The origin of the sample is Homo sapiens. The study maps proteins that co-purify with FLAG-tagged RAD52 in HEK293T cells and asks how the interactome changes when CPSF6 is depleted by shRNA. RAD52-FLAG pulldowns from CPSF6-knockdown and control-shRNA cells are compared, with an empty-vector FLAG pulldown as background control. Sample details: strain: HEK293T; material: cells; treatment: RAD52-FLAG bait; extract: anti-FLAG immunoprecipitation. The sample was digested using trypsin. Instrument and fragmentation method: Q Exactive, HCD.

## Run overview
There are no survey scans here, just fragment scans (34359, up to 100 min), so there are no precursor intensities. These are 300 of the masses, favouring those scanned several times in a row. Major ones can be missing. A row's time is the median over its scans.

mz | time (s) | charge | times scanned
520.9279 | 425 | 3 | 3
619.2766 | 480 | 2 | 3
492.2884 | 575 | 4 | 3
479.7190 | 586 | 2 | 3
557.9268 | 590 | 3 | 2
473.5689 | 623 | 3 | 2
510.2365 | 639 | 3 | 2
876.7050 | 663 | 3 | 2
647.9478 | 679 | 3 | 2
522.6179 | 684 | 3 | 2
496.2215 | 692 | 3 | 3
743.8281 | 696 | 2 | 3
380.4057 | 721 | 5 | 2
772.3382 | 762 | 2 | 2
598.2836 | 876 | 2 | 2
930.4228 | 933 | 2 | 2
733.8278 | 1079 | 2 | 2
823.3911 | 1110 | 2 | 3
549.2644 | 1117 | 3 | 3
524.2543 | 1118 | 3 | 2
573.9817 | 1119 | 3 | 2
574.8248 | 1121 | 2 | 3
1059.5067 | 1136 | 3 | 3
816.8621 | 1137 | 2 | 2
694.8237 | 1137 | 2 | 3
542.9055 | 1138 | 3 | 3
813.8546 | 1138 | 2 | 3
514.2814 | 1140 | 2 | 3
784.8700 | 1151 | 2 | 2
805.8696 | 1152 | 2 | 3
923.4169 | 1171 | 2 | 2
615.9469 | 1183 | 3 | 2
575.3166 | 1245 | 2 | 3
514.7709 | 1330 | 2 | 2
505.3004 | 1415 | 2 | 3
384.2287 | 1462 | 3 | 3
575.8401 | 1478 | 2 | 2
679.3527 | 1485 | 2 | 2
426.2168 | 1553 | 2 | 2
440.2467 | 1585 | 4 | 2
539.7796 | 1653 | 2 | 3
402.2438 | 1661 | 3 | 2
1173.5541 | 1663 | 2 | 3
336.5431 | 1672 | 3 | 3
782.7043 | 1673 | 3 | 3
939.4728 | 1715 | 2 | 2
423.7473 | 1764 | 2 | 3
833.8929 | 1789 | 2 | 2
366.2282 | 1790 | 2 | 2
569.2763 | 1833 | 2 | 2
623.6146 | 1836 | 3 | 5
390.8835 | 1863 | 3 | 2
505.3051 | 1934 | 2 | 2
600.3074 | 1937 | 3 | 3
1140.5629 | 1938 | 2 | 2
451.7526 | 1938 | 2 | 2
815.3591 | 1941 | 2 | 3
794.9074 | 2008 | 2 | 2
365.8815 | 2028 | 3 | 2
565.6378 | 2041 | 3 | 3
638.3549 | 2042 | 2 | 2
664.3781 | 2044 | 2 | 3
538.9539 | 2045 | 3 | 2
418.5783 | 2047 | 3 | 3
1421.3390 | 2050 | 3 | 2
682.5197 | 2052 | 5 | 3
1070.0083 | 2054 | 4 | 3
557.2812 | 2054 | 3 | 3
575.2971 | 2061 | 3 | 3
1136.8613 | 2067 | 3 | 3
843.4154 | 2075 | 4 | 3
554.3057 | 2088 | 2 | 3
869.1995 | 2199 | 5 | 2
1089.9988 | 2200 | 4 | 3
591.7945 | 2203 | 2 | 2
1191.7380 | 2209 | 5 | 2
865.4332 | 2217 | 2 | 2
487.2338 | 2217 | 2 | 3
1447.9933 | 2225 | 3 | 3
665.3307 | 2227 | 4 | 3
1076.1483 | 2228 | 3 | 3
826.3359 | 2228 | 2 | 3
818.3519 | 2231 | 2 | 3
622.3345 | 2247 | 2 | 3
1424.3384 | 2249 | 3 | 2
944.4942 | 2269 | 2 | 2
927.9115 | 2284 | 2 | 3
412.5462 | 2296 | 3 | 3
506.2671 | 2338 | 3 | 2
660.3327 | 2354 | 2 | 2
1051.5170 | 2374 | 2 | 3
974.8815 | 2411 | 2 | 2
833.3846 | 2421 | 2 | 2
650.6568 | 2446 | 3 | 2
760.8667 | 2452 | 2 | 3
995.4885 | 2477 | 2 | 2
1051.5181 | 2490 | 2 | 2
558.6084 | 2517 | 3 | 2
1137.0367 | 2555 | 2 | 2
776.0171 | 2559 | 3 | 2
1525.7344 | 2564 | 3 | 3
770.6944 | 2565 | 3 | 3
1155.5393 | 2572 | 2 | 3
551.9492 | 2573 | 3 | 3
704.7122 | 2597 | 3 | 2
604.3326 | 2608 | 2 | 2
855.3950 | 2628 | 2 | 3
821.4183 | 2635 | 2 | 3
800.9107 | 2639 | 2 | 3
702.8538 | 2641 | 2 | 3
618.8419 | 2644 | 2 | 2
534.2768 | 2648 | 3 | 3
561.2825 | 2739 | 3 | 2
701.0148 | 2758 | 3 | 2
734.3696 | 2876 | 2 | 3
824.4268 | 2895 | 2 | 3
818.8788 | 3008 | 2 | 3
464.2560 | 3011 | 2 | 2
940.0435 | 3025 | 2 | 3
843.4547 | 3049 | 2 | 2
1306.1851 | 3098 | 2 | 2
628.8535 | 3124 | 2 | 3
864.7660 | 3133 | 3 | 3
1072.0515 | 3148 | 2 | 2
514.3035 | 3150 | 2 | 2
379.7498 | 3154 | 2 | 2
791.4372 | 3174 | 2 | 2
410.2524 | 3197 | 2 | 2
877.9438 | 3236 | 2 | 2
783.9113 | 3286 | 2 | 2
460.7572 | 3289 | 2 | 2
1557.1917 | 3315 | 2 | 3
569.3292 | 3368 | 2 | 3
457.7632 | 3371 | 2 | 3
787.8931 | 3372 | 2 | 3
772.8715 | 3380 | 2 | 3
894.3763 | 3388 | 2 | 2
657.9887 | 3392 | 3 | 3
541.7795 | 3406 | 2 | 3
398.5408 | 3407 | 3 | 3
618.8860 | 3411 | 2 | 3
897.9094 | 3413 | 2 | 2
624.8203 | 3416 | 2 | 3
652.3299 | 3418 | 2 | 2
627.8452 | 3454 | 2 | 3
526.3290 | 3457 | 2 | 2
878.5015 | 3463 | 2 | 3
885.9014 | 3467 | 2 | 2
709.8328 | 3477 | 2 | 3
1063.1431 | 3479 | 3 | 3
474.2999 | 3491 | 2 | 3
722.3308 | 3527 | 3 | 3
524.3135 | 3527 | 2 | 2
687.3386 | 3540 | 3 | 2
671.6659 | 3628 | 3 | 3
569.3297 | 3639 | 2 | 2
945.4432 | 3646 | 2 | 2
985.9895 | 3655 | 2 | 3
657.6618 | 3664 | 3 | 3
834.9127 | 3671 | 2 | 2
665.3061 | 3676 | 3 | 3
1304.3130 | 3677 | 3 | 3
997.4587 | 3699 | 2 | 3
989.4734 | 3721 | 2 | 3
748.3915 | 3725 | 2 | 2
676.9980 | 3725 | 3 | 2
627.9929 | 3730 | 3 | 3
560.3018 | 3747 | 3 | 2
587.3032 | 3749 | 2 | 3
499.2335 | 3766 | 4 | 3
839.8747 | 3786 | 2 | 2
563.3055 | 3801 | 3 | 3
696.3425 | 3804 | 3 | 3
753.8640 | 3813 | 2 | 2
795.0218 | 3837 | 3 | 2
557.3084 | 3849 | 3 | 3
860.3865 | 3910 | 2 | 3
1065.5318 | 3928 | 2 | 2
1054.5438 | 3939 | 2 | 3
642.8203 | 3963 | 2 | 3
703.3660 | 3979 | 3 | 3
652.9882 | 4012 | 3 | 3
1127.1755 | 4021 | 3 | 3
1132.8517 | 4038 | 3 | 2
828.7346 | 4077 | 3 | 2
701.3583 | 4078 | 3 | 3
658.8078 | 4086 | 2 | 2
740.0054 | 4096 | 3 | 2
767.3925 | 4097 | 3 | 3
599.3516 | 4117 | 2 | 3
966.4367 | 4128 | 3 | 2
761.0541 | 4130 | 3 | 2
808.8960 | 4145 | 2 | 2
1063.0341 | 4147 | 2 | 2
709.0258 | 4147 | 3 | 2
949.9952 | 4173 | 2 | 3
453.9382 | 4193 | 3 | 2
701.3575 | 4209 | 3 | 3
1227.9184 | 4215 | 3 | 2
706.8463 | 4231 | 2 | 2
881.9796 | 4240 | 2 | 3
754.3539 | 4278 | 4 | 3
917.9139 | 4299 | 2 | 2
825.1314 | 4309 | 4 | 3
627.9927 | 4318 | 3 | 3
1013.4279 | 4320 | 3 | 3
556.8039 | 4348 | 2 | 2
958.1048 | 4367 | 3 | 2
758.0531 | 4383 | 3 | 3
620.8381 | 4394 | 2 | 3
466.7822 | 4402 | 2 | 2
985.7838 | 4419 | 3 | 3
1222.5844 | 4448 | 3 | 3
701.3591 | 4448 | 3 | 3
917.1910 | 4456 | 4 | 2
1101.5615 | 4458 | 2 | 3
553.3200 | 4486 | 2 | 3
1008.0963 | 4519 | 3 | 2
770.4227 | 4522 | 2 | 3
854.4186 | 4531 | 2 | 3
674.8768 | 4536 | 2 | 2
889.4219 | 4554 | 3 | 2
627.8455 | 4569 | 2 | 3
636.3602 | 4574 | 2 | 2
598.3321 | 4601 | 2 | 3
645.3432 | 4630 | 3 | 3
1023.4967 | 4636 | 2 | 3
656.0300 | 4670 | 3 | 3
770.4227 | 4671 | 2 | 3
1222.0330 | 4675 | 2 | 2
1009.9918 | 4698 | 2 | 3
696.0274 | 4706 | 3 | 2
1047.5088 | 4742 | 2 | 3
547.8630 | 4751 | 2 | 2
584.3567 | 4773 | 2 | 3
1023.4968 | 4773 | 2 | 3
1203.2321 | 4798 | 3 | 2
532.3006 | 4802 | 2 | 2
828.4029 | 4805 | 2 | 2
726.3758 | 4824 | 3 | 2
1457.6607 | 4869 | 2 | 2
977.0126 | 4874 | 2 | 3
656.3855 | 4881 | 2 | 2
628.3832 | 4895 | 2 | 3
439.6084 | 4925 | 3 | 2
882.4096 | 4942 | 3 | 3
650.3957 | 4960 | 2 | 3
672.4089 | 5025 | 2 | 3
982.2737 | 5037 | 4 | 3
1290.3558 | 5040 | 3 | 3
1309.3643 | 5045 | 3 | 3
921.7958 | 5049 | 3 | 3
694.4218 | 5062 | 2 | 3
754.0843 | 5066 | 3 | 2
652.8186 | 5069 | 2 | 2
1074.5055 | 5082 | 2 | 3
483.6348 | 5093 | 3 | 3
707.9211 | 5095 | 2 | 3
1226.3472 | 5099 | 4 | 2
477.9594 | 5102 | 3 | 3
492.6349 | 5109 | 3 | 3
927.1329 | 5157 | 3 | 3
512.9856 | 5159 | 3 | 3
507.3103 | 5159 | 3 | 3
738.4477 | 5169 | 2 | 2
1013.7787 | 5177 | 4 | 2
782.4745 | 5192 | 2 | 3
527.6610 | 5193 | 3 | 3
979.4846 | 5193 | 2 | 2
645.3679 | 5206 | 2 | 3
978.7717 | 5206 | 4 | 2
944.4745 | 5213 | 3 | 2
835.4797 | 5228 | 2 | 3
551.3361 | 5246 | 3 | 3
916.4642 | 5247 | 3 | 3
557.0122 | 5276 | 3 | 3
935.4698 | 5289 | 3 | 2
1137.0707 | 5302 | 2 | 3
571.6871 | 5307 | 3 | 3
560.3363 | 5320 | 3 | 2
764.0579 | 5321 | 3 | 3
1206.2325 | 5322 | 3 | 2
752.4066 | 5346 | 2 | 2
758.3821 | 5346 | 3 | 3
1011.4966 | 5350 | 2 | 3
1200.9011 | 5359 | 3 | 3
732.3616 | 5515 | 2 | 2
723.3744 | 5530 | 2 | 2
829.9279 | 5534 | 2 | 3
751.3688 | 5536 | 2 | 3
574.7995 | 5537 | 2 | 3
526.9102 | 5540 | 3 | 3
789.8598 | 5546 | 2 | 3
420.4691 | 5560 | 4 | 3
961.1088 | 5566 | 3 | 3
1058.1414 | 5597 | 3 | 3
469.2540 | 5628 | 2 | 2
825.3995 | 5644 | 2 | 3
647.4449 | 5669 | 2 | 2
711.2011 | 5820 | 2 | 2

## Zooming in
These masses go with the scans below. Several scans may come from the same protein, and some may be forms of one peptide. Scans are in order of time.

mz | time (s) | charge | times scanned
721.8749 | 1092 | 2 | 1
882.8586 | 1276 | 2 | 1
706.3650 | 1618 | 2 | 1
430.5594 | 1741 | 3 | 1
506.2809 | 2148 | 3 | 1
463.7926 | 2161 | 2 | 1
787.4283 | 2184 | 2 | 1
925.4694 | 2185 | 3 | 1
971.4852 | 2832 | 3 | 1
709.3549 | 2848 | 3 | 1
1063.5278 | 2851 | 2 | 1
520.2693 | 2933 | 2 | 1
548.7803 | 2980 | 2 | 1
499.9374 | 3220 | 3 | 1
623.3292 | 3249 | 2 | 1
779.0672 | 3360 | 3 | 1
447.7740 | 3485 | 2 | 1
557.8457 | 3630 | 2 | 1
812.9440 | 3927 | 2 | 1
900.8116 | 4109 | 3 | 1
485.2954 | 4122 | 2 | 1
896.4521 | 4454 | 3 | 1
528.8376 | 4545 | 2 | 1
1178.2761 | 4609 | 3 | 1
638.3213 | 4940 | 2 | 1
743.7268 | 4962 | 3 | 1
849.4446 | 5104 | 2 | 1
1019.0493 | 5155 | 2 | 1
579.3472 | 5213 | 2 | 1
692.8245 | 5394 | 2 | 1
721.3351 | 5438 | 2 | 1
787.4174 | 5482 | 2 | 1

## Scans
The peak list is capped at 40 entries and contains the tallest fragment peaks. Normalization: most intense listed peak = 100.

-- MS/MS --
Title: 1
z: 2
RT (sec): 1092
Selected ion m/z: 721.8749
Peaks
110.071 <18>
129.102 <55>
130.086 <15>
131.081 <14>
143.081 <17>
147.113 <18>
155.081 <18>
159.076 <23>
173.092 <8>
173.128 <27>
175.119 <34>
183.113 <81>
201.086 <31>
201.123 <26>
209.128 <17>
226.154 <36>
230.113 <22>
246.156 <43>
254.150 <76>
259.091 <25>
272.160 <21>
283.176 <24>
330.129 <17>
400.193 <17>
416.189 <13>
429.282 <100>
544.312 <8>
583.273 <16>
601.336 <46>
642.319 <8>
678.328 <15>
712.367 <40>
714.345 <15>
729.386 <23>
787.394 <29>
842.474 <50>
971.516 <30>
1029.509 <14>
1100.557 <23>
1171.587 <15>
Peptide call: LSAAEEIQGDGPKK
Conf.: confident
Next best: none close
Source protein: Protein PAT1 homolog 1 (PATL1, Q86TB9)
Assignments:
ion	m/z
y1	147.113
y4	429.282
y5	544.312
y6	601.336
y7	729.386
y8	842.474
y9	971.516
y10	1100.557
y11	1171.587
b2	201.123
b3	272.160
y1-H2O	129.102
y1-NH3	130.086
y7-NH3	712.367
b2-H2O	183.113
b3-H2O	254.150
b6-H2O	583.273
a2	173.128
int SA-CO	131.081
int AA	143.081
int GP	155.081
int SA	159.076
int AE-CO	173.092
int AE	201.086
int PK	226.154
int SAA	230.113
int EE	259.091
int GPK	283.176
int AEE	330.129

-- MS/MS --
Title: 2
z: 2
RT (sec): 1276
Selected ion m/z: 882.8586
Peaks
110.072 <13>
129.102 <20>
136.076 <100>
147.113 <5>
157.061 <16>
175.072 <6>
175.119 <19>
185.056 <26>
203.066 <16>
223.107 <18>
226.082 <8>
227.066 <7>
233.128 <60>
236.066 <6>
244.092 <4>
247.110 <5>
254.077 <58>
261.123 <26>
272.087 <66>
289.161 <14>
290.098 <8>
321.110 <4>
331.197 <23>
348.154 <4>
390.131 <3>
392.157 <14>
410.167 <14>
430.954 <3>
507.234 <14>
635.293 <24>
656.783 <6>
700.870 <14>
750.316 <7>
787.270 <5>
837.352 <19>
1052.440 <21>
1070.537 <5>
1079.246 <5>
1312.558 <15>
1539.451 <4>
Peptide call: DSSYPYSQSDQSMNR
Conf.: confident
Next best: none close
Source protein: BAG family molecular chaperone regulator 4 (BAG4, O95429)
Assignments:
ion	m/z
y1	175.119
y2	289.161
y4	507.234
y5	635.293
y6	750.316
y7	837.352
y9	1052.440
y11	1312.558
y11++	656.783
b2	203.066
b3	290.098
b2-H2O	185.056
b3-H2O	272.087
a2	175.072
int YP-CO	233.128
int DQ	244.092
int YP	261.123
int SYP	348.154
imm Y	136.076

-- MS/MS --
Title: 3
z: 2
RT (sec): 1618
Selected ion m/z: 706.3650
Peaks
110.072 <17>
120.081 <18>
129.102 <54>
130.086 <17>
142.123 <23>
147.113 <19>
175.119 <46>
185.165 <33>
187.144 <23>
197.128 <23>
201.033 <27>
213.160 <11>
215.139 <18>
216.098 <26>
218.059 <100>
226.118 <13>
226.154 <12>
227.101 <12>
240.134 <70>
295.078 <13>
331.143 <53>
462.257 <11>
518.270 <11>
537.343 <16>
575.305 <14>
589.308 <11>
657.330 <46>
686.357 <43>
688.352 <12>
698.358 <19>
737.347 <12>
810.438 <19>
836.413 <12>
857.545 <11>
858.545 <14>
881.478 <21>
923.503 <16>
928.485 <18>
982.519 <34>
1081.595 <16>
Peptide call: GC(+57.02)LVTASADKYVK
Conf.: confident
Next best: none close
Source protein: Periodic tryptophan protein 1 homolog (PWP1, Q13610)
Assignments:
ion	m/z
y1	147.113
y4	537.343
y7	810.438
y8	881.478
y9	982.519
y10	1081.595
b2	218.059
b3	331.143
y1-H2O	129.102
y1-NH3	130.086

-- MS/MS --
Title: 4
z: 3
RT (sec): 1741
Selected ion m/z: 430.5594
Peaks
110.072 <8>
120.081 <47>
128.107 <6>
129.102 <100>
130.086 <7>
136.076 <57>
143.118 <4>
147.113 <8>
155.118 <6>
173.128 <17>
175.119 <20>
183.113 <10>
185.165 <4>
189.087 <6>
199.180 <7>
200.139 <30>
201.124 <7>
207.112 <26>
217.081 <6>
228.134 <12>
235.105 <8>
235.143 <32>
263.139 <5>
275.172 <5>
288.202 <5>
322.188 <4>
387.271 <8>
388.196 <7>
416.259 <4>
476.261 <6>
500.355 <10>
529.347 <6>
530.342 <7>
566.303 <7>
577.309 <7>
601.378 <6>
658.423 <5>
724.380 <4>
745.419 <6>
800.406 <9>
Peptide call: (+57.02)-VAYVSFGPHAGK
Conf.: likely
Next best: none close
Source protein: Large ribosomal subunit protein eL14 (RPL14, P50914), if the peptide is right
Assignments:
ion	m/z
y1	147.113
y3	275.172
y6	566.303
y8	800.406
b2	228.134
y1-NH3	130.086
a1	129.102
a2	200.139
int YV-CO	235.143
int YV	263.139
imm H	110.072
imm F	120.081
imm Y	136.076

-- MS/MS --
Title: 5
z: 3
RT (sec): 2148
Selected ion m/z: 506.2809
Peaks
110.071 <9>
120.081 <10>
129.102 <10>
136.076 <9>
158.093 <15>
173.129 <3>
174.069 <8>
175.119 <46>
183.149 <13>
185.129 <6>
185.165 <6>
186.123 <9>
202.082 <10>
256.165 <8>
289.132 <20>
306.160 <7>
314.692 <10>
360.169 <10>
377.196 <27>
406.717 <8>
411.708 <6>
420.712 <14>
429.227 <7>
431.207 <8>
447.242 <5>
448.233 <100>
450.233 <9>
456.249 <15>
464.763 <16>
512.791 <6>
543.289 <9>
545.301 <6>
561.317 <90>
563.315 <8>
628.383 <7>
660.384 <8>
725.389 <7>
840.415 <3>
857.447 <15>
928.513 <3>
Peptide call: KREELSNVLAAMR
Conf.: confident
Next best: none close
Source protein: Large ribosomal subunit protein eL36 (RPL36, Q9Y3U8)
Assignments:
ion	m/z
y1	175.119
y2	306.160
y3	377.196
y4	448.233
y5	561.317
y6	660.384
b4	543.289
b7	857.447
b7++	429.227
y1-NH3	158.093
y2-NH3	289.132
y3-NH3	360.169
y4-NH3	431.207
b6-H2O	725.389
b7-NH3	840.415
b7-NH3++	420.712
int LA	185.129
int SN	202.082
int LAA	256.165

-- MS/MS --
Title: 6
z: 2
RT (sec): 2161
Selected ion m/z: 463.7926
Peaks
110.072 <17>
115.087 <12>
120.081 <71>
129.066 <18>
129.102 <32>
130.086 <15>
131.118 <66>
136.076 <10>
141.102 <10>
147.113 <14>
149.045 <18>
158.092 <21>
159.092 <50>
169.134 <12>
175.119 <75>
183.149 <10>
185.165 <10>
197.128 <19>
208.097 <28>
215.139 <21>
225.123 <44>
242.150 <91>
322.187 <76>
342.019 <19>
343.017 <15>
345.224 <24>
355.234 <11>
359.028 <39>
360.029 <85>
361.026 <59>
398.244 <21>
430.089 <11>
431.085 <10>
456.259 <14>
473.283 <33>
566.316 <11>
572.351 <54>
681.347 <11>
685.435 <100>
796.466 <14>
Peptide call: LQLVQGIR
Conf.: confident
Next best: none close
Source protein: Protein PAT1 homolog 1 (PATL1, Q86TB9)
Assignments:
ion	m/z
y1	175.119
y3	345.224
y4	473.283
y5	572.351
y6	685.435
b2	242.150
b3	355.234
y1-NH3	158.092
y4-NH3	456.259
y7-NH3	796.466
b2-NH3	225.123

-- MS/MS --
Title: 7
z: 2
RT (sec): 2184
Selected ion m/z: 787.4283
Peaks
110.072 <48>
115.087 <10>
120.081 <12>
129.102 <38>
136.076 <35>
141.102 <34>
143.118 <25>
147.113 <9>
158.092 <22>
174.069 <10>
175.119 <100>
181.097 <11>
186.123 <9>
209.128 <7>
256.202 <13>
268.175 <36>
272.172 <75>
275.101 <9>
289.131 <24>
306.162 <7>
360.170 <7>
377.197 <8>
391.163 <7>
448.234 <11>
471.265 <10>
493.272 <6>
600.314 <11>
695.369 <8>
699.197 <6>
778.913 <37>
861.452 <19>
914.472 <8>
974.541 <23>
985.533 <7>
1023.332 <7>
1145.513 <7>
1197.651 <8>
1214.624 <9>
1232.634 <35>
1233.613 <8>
Against scan 5, this peptide measures about 57.02 Da heavier. Shared peaks include scan 5's y1, y2, y3 and y4. Moved by the same mass: that scan's b4 to 600.314, b7 to 914.472.
Peptide call: (+57.02)-KREELSNVLAAMR
Conf.: likely
Next best: K(+57.02)REELSNVLAAMR [unlikely]
The peaks do not settle the modification site.
Source protein: Large ribosomal subunit protein eL36 (RPL36, Q9Y3U8)
Assignments, taking the likeliest candidate:
ion	m/z
y1	175.119
y2	306.162
y3	377.197
y4	448.234
y8	861.452
y9	974.541
y11	1232.634
b1	186.123
b3	471.265
b4	600.314
b7	914.472
b10	1197.651
y1-NH3	158.092
y2-NH3	289.131
y3-NH3	360.170
y11-H2O	1214.624
p-NH3++	778.913

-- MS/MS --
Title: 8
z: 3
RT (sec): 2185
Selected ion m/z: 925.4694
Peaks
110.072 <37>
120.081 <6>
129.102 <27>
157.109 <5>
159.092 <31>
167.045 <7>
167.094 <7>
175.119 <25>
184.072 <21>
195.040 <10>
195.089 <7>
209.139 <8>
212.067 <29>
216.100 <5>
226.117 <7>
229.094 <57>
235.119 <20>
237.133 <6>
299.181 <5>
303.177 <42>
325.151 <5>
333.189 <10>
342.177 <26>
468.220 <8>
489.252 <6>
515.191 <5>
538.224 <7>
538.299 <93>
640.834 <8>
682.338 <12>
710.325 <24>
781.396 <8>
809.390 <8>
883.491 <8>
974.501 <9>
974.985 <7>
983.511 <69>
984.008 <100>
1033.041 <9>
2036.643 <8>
Peptide call: NNISSGHVPHGPLTRPSEQLDYLSR
Conf.: probable
Next best: none close
Source protein: Double-stranded RNA-binding protein Staufen homolog 1 (STAU1, O95793)
Assignments:
ion	m/z
y1	175.119
y4	538.299
y17++	983.511
y18++	1033.041
b2	229.094
b3	342.177
b7	710.325
b8	809.390
y1-H2O	157.109
y17-H2O++	974.501
b2-NH3	212.067
b3-NH3	325.151
a8	781.396
int GH-CO	167.094
int GH	195.089
int HV-CO	209.139
int PH	235.119
int HV	237.133
imm H	110.072
y17++ M+1	984.008

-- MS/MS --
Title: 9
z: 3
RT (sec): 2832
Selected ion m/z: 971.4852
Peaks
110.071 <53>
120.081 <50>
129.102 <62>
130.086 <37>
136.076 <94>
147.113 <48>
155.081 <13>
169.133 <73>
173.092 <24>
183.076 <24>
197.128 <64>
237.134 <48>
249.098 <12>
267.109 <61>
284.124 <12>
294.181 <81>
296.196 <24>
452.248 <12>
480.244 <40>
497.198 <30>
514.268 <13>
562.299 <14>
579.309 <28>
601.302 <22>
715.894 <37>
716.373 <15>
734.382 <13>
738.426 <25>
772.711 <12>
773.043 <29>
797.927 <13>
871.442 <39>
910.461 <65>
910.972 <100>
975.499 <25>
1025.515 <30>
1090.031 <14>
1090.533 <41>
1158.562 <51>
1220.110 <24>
Peptide call: EATPVVHETEPESGSQPRPAVLSGYFK
Conf.: probable
Next best: none close
Source protein: Protein PRRC2C (PRRC2C, Q9Y520)
Assignments:
ion	m/z
y1	147.113
y2	294.181
y4	514.268
y5	601.302
y17++	910.461
y19++	1025.515
y20++	1090.031
y21++	1158.562
b7	734.382
y1-H2O	129.102
y1-NH3	130.086
b2-H2O	183.076
b3-H2O	284.124
b5-H2O	480.244
b6-H2O	579.309
b7-H2O	716.373
b24-NH3++	1220.110
a2	173.092
int PV-CO	169.133
int PV	197.128
int VH	237.134
int HE-H2O	249.098
int HE	267.109
int PVV	296.196
int HETE	497.198
int PVVHE	562.299
imm H	110.071
imm F	120.081
imm Y	136.076

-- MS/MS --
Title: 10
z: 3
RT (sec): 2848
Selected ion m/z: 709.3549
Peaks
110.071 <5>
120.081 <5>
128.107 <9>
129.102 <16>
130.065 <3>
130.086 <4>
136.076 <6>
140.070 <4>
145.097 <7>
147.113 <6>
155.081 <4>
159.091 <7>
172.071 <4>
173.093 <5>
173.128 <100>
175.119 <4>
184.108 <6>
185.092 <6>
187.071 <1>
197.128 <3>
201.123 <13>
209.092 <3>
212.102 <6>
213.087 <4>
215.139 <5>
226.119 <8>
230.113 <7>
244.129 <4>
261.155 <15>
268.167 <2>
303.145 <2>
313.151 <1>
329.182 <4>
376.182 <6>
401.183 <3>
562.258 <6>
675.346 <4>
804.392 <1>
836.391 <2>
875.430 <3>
Peptide call: SIQTPQSHGTLTAELWDNK
Conf.: confident
Next best: none close
Source protein: Protein PRRC2C (PRRC2C, Q9Y520)
Assignments:
ion	m/z
y1	147.113
y2	261.155
y3	376.182
y4	562.258
y5	675.346
y6	804.392
y7	875.430
b2	201.123
b3	329.182
y1-H2O	129.102
y1-NH3	130.086
y2-NH3	244.129
a2	173.128
int TA-CO	145.097
int TA-H2O	155.081
int TA	173.093
int TL-H2O	197.128
int QT-H2O	212.102
int TL	215.139
int PQ	226.119
int QT	230.113
int PQS	313.151
imm H	110.071
imm W	159.091

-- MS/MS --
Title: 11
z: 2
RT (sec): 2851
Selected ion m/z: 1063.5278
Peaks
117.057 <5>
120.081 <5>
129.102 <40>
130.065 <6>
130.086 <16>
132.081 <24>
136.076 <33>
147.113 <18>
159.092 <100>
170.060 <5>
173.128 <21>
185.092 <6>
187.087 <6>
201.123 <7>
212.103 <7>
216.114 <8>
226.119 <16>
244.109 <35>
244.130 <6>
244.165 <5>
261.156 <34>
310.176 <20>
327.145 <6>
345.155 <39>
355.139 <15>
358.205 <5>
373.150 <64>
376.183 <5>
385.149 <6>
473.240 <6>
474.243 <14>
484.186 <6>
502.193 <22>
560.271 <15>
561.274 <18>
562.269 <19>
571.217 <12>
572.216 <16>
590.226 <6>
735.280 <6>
The same neutral mass as scan 10, at another charge and at about the same time. Recurring here: scan 10's b2, y1, y2 and y3.
Peptide call: SIQTPQSHGTLTAELWDNK
Conf.: probable
Next best: none close
Source protein: Protein PRRC2C (PRRC2C, Q9Y520)
Assignments:
ion	m/z
y1	147.113
y2	261.156
y3	376.183
b2	201.123
y1-H2O	129.102
y1-NH3	130.086
y2-NH3	244.130
a2	173.128
imm W	159.092

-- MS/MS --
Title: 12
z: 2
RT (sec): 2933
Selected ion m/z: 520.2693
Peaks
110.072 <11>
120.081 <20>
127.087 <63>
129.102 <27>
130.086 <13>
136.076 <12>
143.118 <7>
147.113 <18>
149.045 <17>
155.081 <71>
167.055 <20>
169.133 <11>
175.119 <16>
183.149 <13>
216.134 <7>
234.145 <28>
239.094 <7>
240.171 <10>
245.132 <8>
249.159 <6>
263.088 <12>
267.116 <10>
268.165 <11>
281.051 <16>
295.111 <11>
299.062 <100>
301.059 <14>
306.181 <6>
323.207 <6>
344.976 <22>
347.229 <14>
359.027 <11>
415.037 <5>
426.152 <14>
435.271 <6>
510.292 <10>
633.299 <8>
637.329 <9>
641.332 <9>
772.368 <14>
Peptide call: GPLMMYISK
Conf.: confident
Next best: none close
Source protein: Elongation factor 2 (EEF2, P13639)
Assignments:
ion	m/z
y1	147.113
y2	234.145
y3	347.229
y4	510.292
y5	641.332
y6	772.368
b2	155.081
b3	268.165
y1-H2O	129.102
y1-NH3	130.086
y2-H2O	216.134
a2	127.087
a3	240.171
int LM	245.132
int MM	263.088
int MY-CO	267.116
int MY	295.111
int MMY	426.152
imm Y	136.076

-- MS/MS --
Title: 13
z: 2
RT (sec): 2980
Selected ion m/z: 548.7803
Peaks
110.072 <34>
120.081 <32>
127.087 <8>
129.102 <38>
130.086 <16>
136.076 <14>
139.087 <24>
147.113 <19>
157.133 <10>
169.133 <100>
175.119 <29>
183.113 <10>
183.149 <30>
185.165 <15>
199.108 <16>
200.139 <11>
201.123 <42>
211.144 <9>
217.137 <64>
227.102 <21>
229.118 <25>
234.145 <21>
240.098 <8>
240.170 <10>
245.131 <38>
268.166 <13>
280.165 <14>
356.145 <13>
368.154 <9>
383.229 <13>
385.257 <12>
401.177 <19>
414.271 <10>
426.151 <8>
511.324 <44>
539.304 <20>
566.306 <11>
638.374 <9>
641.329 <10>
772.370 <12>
Peptide call: (+57.02)-GPLMMYISK
Conf.: possible
Next best: none close
Source protein: Elongation factor 2 (EEF2, P13639), if the peptide is right
Assignments:
ion	m/z
y1	147.113
y2	234.145
y5	641.329
y6	772.370
y1-H2O	129.102
y1-NH3	130.086
imm Y	136.076

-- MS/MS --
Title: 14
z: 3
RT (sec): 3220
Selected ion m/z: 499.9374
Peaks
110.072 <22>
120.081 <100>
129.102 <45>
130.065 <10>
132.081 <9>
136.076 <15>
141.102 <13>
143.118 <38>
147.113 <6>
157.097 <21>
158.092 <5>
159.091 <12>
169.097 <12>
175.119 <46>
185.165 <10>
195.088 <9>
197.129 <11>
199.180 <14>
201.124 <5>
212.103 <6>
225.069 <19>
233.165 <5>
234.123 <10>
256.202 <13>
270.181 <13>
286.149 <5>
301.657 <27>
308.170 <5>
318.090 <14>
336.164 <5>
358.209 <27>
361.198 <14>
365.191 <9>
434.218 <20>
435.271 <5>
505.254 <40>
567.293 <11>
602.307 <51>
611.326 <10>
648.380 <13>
Peptide call: (+57.02)-ILHGLGFTPAMQR
Conf.: unlikely
Next best: ILH(+57.02)GLGFTPAMQR [unlikely]
The peaks do not settle the modification site.
Source protein: ATP-binding cassette sub-family F member 2 (ABCF2, Q9UG63), if the peptide is right
Assignments, taking the likeliest candidate:
ion	m/z
y1	175.119
y3	434.218
y4	505.254
y5	602.307
y5++	301.657
b6	648.380
y1-NH3	158.092
y2-NH3	286.149
a1	143.118
a2	256.202
int PA-CO	141.102
int PA	169.097
int HG	195.088
int LHG	308.170
int HGLG	365.191
imm H	110.072
imm F	120.081

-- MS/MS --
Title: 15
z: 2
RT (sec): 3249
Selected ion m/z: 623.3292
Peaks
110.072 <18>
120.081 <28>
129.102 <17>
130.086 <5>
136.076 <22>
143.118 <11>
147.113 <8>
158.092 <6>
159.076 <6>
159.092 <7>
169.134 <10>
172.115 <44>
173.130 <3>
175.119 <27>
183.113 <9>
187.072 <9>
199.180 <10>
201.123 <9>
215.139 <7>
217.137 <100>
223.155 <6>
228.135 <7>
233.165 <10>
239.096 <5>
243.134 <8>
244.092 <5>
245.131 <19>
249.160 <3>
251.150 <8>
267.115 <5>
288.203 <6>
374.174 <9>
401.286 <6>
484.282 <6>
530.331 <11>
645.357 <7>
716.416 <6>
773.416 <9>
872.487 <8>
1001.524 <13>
Peptide call: MIEVQDELLR
Conf.: confident
Next best: none close
Source protein: Centromere protein U (CENPU, Q71F23)
Assignments:
ion	m/z
y1	175.119
y2	288.203
y3	401.286
y4	530.331
y5	645.357
y6	773.416
y7	872.487
y8	1001.524
b2	245.131
b3	374.174
y1-NH3	158.092
a2	217.137
int IE-CO	215.139
int VQ	228.135
int IE	243.134
int QD	244.092

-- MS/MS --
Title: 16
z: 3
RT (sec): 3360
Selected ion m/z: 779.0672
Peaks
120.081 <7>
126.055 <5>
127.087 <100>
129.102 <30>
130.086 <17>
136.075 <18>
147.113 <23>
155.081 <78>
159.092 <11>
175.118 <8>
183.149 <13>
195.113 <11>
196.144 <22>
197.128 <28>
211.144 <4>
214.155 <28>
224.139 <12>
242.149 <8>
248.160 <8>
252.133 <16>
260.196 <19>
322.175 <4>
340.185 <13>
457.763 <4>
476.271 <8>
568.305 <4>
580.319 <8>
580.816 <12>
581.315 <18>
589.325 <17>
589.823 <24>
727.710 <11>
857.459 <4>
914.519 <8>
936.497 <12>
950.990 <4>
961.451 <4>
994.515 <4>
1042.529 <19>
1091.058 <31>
Peptide call: GPPPSWASEPERPSILSASELK
Conf.: probable
Next best: none close
Source protein: Protein PRRC2C (PRRC2C, Q9Y520)
Assignments:
ion	m/z
y1	147.113
y2	260.196
y4	476.271
y16++	857.459
y19++	1042.529
y20++	1091.058
y20+++	727.710
b2	155.081
b3	252.133
y1-H2O	129.102
y1-NH3	130.086
a2	127.087
a3	224.139
int PP	195.113
imm W	159.092

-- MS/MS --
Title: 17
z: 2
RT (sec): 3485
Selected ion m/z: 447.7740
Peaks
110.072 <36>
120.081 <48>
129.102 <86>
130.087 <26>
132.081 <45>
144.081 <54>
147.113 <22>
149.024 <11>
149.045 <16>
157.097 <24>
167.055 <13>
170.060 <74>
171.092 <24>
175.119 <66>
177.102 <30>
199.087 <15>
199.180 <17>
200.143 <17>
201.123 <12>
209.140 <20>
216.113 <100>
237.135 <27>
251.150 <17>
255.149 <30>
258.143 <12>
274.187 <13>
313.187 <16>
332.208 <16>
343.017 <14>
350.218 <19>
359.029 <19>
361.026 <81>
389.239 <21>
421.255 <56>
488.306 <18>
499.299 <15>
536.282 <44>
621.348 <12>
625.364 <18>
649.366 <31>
Peptide call: (+43.01)-IIHVLEK
Conf.: probable
Next best: none close
Source protein: BAG family molecular chaperone regulator 4 (BAG4, O95429)
Assignments:
ion	m/z
y1	147.113
y3	389.239
y4	488.306
y5	625.364
y5++	313.187
b1	157.097
y1-NH3	130.087
y2-H2O	258.143
a1	129.102
int IHV	350.218
imm H	110.072

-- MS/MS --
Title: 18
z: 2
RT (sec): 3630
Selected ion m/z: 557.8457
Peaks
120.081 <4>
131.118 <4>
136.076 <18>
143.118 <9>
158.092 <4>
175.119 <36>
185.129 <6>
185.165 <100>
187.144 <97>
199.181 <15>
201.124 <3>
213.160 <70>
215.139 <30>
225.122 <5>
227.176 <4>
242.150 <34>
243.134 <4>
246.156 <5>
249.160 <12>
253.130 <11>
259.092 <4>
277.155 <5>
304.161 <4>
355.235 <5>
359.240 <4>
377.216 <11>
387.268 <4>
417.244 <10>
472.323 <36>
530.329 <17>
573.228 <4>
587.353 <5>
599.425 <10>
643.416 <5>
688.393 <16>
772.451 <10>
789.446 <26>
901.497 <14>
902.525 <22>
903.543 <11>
Peptide call: VLITTDLLAR
Conf.: confident
Next best: none close
Source protein: Eukaryotic initiation factor 4A-I (EIF4A1, P60842) (or a close relative)
Assignments:
ion	m/z
y1	175.119
y2	246.156
y3	359.240
y4	472.323
y5	587.353
y6	688.393
y7	789.446
y8	902.525
b2	213.160
y1-NH3	158.092
a2	185.165
int LA	185.129
int LI-CO	199.181
int LI	227.176
Probably mixed in: TLEEILLER (2+, m/z 558.32): b2 215.139, y2 304.161, y3 417.244, y4 530.329, y5 643.416, y7 901.497

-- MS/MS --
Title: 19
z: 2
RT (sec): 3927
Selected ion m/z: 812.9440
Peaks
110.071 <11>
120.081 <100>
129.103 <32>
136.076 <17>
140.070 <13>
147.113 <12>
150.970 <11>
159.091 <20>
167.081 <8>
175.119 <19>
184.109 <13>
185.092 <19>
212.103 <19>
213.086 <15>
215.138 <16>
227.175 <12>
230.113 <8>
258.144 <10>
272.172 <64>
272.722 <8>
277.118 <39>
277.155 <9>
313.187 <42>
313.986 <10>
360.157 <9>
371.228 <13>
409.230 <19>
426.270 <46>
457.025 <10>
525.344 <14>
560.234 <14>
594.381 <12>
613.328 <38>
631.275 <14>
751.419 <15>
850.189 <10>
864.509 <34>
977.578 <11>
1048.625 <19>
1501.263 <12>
Peptide call: QTFEAAILTQLHPR
Conf.: confident
Next best: none close
Source protein: Exosome complex component RRP41 (EXOSC4, Q9NPD3)
Assignments:
ion	m/z
y1	175.119
y2	272.172
y3	409.230
y6	751.419
y7	864.509
y8	977.578
y9	1048.625
b2	230.113
b2-H2O	212.103
b2-NH3	213.086
b3-NH3	360.157
b5-NH3	560.234
b6-NH3	631.275
int LT	215.138
int IL	227.175
int FE	277.118
imm H	110.071
imm F	120.081

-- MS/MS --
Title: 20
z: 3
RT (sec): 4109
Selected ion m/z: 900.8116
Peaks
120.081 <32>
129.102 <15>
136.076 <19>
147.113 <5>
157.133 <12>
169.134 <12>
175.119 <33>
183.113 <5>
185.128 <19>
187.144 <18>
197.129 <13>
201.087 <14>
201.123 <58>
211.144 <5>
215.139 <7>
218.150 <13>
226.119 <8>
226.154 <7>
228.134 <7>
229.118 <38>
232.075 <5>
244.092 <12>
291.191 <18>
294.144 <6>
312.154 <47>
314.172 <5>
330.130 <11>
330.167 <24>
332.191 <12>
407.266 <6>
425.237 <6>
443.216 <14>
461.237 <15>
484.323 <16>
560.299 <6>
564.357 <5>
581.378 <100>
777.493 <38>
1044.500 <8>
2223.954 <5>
Peptide call: IAEELPKEPQGIIAC(+57.02)C(+57.02)NPVPPLVR
Conf.: probable
Next best: none close
Source protein: Exosome complex component 10 (EXOSC10, Q01780)
Assignments:
ion	m/z
y1	175.119
y4	484.323
y5	581.378
y5++	291.191
y7	777.493
b2	185.128
b3	314.172
b4	443.216
y5-NH3	564.357
a2	157.133
int AEE	330.130
int VPPL	407.266

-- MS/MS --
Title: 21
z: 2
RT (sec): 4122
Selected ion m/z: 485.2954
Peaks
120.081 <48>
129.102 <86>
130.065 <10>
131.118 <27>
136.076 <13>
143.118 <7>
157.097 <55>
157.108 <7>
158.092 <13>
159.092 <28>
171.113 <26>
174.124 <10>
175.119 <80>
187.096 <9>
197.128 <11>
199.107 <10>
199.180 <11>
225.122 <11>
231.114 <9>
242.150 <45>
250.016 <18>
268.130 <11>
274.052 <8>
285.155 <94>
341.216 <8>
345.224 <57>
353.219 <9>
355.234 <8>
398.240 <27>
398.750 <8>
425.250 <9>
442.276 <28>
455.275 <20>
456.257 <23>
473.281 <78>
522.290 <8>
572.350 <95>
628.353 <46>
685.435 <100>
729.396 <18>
Relative to scan 6, this peptide measures about 43.01 Da heavier. Shared peaks include scan 6's y1, y3, y4, y5 and y6. Moved by the same mass: that scan's b2 to 285.155, b3 to 398.240.
Peptide call: (+43.01)-LQLVQGIR
Conf.: probable
Next best: none close
Source protein: Protein PAT1 homolog 1 (PATL1, Q86TB9)
Assignments:
ion	m/z
y1	175.119
y3	345.224
y4	473.281
y5	572.350
y6	685.435
b1	157.097
b2	285.155
b3	398.240
y1-H2O	157.108
y1-NH3	158.092
y4-H2O	455.275
y4-NH3	456.257
b2-NH3	268.130
a1	129.102
int GI-CO	143.118
int GI	171.113
int QL	242.150
int QLV	341.216

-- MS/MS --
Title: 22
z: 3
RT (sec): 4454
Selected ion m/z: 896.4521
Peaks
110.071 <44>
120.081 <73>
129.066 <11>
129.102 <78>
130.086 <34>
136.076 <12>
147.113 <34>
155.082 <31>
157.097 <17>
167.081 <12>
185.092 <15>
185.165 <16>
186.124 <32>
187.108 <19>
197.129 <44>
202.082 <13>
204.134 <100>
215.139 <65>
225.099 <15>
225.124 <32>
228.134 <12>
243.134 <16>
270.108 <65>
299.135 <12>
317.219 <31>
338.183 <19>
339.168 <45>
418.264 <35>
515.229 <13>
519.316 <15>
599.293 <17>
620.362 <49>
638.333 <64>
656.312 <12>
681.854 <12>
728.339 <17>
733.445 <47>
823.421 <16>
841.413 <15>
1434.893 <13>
Peptide call: ELNFSHLPSNSVSPGDC(+57.02)LLTTTLGK
Conf.: confident
Next best: none close
Source protein: RecQ-like DNA helicase BLM (BLM, P54132)
Assignments:
ion	m/z
y1	147.113
y2	204.134
y3	317.219
y4	418.264
y5	519.316
y6	620.362
y7	733.445
y12++	638.333
y13++	681.854
b2	243.134
b6	728.339
b7	841.413
y1-H2O	129.102
y1-NH3	130.086
y2-H2O	186.124
y2-NH3	187.108
b2-H2O	225.124
b3-H2O	339.168
a2	215.139
int PG	155.082
int PS-CO	157.097
int PS-H2O	167.081
int PS	185.092
int SN	202.082
int SH	225.099
int LN	228.134
int PGD	270.108
int PSN	299.135
int SHL	338.183
int PGDC(+57.02)LL	656.312
imm H	110.071
imm F	120.081

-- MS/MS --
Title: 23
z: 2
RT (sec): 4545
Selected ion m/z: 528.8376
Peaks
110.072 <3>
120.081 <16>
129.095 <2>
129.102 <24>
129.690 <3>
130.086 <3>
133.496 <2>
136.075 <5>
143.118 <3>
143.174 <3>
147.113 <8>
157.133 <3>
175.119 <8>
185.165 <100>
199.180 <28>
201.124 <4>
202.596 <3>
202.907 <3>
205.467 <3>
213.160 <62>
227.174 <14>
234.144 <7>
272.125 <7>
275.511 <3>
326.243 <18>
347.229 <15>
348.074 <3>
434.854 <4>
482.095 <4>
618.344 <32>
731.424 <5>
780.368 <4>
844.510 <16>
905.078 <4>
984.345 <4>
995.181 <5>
Peptide call: LVLLGVDLSK
Conf.: confident
Next best: none close
Source protein: Transcription termination factor 3, mitochondrial (MTERF3, Q96E29)
Assignments:
ion	m/z
y1	147.113
y2	234.144
y3	347.229
y6	618.344
y7	731.424
y8	844.510
b2	213.160
b3	326.243
y1-H2O	129.102
y1-NH3	130.086
a2	185.165
int LL-CO	199.180
int LS	201.124
int LL	227.174
int GVD	272.125

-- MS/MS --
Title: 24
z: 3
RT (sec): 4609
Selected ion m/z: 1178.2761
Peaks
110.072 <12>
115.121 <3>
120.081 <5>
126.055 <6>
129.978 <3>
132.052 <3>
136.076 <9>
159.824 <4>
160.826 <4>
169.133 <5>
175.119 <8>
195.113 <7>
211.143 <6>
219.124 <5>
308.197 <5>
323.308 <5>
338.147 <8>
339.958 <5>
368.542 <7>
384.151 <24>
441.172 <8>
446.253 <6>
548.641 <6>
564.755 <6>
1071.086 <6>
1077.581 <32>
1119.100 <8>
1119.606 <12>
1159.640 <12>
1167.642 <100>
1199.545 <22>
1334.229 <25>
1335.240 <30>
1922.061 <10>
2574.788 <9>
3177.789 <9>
Peptide call: YYGPGGGDVPVHPPPPLYPLRPEPPQPPISWR
Conf.: possible
Next best: none close
Source protein: BAG family molecular chaperone regulator 4 (BAG4, O95429), if the peptide is right
Assignments:
ion	m/z
y1	175.119
y9	1077.581
y19++	1119.100
y20++	1167.642
y23++	1334.229
b3	384.151
b12	1199.545
int PP	195.113
int PL	211.143
int PPL	308.197
imm H	110.072
imm Y	136.076
y19++ M+1	1119.606

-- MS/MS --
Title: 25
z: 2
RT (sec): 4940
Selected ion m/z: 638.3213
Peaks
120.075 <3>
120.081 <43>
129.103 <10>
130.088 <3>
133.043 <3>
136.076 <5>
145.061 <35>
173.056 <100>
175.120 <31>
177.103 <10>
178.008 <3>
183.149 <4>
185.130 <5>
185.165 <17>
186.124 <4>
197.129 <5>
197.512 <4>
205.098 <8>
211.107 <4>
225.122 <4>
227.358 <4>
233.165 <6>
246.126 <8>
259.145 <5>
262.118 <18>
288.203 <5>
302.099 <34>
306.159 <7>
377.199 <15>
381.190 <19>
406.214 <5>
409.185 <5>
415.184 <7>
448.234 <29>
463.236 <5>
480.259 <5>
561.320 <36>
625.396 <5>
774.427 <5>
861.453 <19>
Compared with scan 5, this peptide measures about 241.19 Da lighter. Shared peaks include that scan's y1, y2, y3, y4 and y5. Shifted by that mass: that scan's b4 to 302.099 (b2 here).
Peptide call: (+43.01)-EELSNVLAAMR
Conf.: probable
Next best: none close
Source protein: Large ribosomal subunit protein eL36 (RPL36, Q9Y3U8)
Assignments:
ion	m/z
y1	175.120
y2	306.159
y3	377.199
y4	448.234
y5	561.320
y7	774.427
y8	861.453
b1	173.056
b2	302.099
b3	415.184
a1	145.061
int LA	185.130

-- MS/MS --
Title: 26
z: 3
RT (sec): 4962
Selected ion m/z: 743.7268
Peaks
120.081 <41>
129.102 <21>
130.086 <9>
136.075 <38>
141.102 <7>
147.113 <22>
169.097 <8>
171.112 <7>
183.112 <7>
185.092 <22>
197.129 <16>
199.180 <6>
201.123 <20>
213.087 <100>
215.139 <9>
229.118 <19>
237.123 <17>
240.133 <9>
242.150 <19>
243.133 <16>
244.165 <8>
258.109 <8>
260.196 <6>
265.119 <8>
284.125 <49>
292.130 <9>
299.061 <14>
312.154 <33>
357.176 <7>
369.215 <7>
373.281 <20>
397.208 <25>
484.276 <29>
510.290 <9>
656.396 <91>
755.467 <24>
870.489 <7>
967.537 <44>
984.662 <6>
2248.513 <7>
Peptide call: GAIETYQEVASLPDVPADLLK
Conf.: probable
Next best: none close
Source protein: Aspartyl/asparaginyl beta-hydroxylase (ASPH, Q12797)
Assignments:
ion	m/z
y1	147.113
y2	260.196
y3	373.281
y6	656.396
y7	755.467
y8	870.489
y9	967.537
y9++	484.276
b3	242.150
y1-H2O	129.102
y1-NH3	130.086
int PAD	284.125
int PDV	312.154
int QEV	357.176
int ASLP	369.215
int PADL	397.208
int PADLL	510.290
imm Y	136.075

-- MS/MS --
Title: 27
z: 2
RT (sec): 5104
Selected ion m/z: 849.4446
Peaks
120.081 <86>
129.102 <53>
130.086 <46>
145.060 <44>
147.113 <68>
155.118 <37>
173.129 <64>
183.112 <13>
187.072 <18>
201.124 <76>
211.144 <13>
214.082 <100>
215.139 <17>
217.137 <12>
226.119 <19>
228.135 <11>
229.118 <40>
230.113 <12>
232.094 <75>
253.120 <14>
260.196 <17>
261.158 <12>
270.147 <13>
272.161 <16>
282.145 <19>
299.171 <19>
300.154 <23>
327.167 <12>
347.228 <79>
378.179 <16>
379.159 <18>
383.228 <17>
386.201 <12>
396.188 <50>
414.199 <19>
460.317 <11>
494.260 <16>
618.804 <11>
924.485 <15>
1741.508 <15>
Peptide call: SGSLSLTQFADMISLK
Conf.: probable
Next best: none close
Source protein: Desmoplakin (DSP, P15924)
Assignments:
ion	m/z
y1	147.113
y2	260.196
y3	347.228
y4	460.317
y8	924.485
b2	145.060
b3	232.094
y1-H2O	129.102
y1-NH3	130.086
b3-H2O	214.082
b4-H2O	327.167
b5-H2O	414.199
int SL-CO	173.129
int SL-H2O	183.112
int AD	187.072
int SL	201.124
int LT	215.139
int TQ	230.113
imm F	120.081

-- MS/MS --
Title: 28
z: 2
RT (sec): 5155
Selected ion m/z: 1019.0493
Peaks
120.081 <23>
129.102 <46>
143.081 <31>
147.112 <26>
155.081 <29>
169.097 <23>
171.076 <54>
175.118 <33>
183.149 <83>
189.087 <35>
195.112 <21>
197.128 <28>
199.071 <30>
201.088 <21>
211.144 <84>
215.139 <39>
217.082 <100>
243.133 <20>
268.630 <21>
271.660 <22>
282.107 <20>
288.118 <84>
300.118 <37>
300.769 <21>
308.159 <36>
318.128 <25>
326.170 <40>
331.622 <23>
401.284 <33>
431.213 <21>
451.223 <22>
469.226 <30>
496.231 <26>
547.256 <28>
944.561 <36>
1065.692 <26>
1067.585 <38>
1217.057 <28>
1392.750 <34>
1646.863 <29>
Peptide call: TSELTLPLDFKEFDLLR
Conf.: probable
Next best: none close
Source protein: BTB/POZ domain-containing protein KCTD6 (KCTD6, Q8NC69)
Assignments:
ion	m/z
y1	175.118
y3	401.284
y8	1067.585
y11	1392.750
b2	189.087
b3	318.128
b4	431.213
b2-H2O	171.076
b3-H2O	300.118
int PLD	326.170
imm F	120.081

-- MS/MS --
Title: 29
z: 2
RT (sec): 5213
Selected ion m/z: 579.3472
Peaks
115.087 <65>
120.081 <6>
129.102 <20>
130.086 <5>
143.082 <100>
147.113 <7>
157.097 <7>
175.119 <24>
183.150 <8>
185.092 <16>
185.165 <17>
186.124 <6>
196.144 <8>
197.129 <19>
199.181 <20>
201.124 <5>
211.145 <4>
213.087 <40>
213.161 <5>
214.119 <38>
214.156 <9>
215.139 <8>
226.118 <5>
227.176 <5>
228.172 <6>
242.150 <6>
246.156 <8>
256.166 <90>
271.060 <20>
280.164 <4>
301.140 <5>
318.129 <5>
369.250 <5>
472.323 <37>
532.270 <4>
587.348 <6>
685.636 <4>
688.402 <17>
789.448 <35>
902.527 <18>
Relative to scan 18, the neutral mass is about 43.00 Da heavier. Shared peaks include that scan's y1, y2, y4, y5, y6, y7 and y8. Moved by the same mass: scan 18's b2 to 256.166.
Peptide call: (+43.01)-VLITTDLLAR
Conf.: probable
Next best: none close
Source protein: Eukaryotic initiation factor 4A-I (EIF4A1, P60842) (or a close relative)
Assignments:
ion	m/z
y1	175.119
y2	246.156
y4	472.323
y5	587.348
y6	688.402
y7	789.448
y8	902.527
b1	143.082
b2	256.166
b3	369.250
a1	115.087
a2	228.172
int IT-H2O	197.129
int LI-CO	199.181
int IT	215.139
int LI	227.176
int TTD	318.129

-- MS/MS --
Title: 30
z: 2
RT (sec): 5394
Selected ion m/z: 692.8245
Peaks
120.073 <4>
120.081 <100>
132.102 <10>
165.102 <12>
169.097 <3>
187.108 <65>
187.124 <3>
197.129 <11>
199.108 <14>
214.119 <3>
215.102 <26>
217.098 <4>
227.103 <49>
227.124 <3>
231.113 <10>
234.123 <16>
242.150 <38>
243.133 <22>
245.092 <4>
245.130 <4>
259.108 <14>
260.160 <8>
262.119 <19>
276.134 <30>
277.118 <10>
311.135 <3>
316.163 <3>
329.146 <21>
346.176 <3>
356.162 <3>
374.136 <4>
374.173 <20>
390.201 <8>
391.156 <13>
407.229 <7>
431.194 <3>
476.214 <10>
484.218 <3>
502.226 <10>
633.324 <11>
Peptide call: DVNFEFPEFQL
Conf.: confident
Next best: none close
Source protein: Small ribosomal subunit protein eS7 (RPS7, P62081)
Assignments:
ion	m/z
y1	132.102
y2	260.160
y3	407.229
y5	633.324
b2	215.102
b3	329.146
b4	476.214
y2-H2O	242.150
y2-NH3	243.133
y3-NH3	390.201
b3-H2O	311.135
a2	187.108
int PE-CO	199.108
int VN	214.119
int PE	227.103
int NF-CO	234.123
int FP	245.130
int FE-H2O	259.108
int NF	262.119
int FQ	276.134
int FE	277.118
int EFP-H2O	356.162
int EFP	374.173
int PEFQ	502.226
imm F	120.081

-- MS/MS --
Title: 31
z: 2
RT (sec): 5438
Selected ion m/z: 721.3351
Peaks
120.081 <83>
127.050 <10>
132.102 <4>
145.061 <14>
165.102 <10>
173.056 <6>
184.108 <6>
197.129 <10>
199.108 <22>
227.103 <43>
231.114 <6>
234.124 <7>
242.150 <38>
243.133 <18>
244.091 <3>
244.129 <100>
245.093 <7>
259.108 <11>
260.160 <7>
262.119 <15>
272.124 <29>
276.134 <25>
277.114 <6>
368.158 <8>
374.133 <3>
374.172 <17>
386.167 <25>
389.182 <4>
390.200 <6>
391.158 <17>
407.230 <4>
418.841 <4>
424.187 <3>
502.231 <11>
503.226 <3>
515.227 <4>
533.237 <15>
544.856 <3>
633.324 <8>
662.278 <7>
Against scan 30, the neutral mass is about 57.02 Da heavier. The peaks in common include scan 30's y1, y2, y3 and y5. Shifted by that mass: that scan's b2 to 272.124, b3 to 386.167, b4 to 533.237.
Peptide call: (+57.02)-DVNFEFPEFQL
Conf.: likely
Next best: D(+57.02)VNFEFPEFQL [unlikely]
The peaks do not settle the modification site.
Source protein: Small ribosomal subunit protein eS7 (RPS7, P62081)
Assignments, taking the likeliest candidate:
ion	m/z
y1	132.102
y2	260.160
y3	407.230
y5	633.324
b1	173.056
b2	272.124
b3	386.167
b4	533.237
b5	662.278
y2-H2O	242.150
y2-NH3	243.133
y3-NH3	390.200
b3-H2O	368.158
b4-H2O	515.227
a1	145.061
a2	244.129
int PE-CO	199.108
int PE	227.103
int NF-CO	234.124
int NF	262.119
int FQ	276.134
int EFP	374.172
int NFE	391.158
int FEF	424.187
int PEFQ	502.231
imm F	120.081

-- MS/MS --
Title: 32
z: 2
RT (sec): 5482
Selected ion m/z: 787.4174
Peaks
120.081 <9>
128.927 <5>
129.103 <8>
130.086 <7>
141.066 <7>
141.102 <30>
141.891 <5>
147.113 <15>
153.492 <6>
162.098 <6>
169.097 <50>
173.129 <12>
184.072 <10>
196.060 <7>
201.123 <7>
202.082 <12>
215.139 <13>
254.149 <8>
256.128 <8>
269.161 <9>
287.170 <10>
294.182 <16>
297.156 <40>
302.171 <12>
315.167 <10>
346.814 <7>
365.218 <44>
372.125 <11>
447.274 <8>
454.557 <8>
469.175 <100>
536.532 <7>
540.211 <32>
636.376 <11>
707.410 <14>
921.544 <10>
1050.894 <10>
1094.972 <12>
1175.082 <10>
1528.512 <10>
Peptide call: C(+39.99)LDPALTIAASLAFK
Conf.: likely
Next best: none close
Source protein: Putative ATP-dependent RNA helicase DHX57 (DHX57, Q6P158), if the peptide is right
Assignments:
ion	m/z
y1	147.113
y2	294.182
y3	365.218
y6	636.376
y7	707.410
y9	921.544
b3	372.125
b4	469.175
b5	540.211
y1-H2O	129.103
y1-NH3	130.086
int PA-CO	141.102
int PA	169.097
int SL-CO	173.129
int SL	201.123
int LT	215.139
imm F	120.081

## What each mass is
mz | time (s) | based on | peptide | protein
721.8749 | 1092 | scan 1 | LSAAEEIQGDGPKK | PATL1
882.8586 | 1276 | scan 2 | DSSYPYSQSDQSMNR | BAG4
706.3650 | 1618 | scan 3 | GC(+57.02)LVTASADKYVK | PWP1
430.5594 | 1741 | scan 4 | (+57.02)-VAYVSFGPHAGK (uncertain) | RPL14, if the peptide is right
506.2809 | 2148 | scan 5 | KREELSNVLAAMR | RPL36
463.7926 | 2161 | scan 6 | LQLVQGIR | PATL1
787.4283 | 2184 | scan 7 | (+57.02)-KREELSNVLAAMR (site uncertain) | RPL36
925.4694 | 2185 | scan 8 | NNISSGHVPHGPLTRPSEQLDYLSR | STAU1
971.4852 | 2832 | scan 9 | EATPVVHETEPESGSQPRPAVLSGYFK | PRRC2C
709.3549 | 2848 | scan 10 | SIQTPQSHGTLTAELWDNK | PRRC2C
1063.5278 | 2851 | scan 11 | SIQTPQSHGTLTAELWDNK | PRRC2C
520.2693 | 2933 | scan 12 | GPLMMYISK | EEF2
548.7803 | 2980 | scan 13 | (+57.02)-GPLMMYISK (only a guess) | EEF2, if the peptide is right
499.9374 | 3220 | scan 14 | (+57.02)-ILHGLGFTPAMQR (only a guess) | ABCF2, if the peptide is right
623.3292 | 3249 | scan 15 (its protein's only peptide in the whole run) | MIEVQDELLR | CENPU (rests on one peptide)
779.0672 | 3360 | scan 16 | GPPPSWASEPERPSILSASELK | PRRC2C
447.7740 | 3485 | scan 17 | (+43.01)-IIHVLEK | BAG4
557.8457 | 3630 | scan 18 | VLITTDLLAR | EIF4A1 (or a close relative)
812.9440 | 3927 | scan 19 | QTFEAAILTQLHPR | EXOSC4
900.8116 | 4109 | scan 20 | IAEELPKEPQGIIAC(+57.02)C(+57.02)NPVPPLVR | EXOSC10
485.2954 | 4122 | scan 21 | (+43.01)-LQLVQGIR | PATL1
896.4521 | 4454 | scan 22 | ELNFSHLPSNSVSPGDC(+57.02)LLTTTLGK | BLM
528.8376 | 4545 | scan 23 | LVLLGVDLSK | MTERF3
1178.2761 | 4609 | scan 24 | YYGPGGGDVPVHPPPPLYPLRPEPPQPPISWR (uncertain) | BAG4, if the peptide is right
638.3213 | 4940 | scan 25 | (+43.01)-EELSNVLAAMR | RPL36
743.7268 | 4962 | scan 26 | GAIETYQEVASLPDVPADLLK | ASPH
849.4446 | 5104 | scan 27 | SGSLSLTQFADMISLK | DSP
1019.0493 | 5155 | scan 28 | TSELTLPLDFKEFDLLR | KCTD6
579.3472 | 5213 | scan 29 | (+43.01)-VLITTDLLAR | EIF4A1 (or a close relative)
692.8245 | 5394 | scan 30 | DVNFEFPEFQL | RPS7
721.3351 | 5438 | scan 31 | (+57.02)-DVNFEFPEFQL (site uncertain) | RPS7
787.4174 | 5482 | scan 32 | C(+39.99)LDPALTIAASLAFK (uncertain) | DHX57, if the peptide is right

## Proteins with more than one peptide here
- Scans 1, 6 and 21: 2 peptides of Protein PAT1 homolog 1 (PATL1, Q86TB9). These scans cover residues 443-456 and 763-770 of its 770 residues.
- Scans 2 and 17: 2 peptides of BAG family molecular chaperone regulator 4 (BAG4, O95429). These scans cover residues 297-311 and 383-389 of its 457 residues. Scan 24 may belong here too.
- Scans 5, 7 and 25: 2 peptides of Large ribosomal subunit protein eL36 (RPL36, Q9Y3U8). These scans cover residues 86-98 of its 105 residues.
- Scans 9, 10, 11 and 16: 3 peptides of Protein PRRC2C (PRRC2C, Q9Y520). These scans cover residues 282-303, 639-665 and 1977-1995 of its 2896 residues.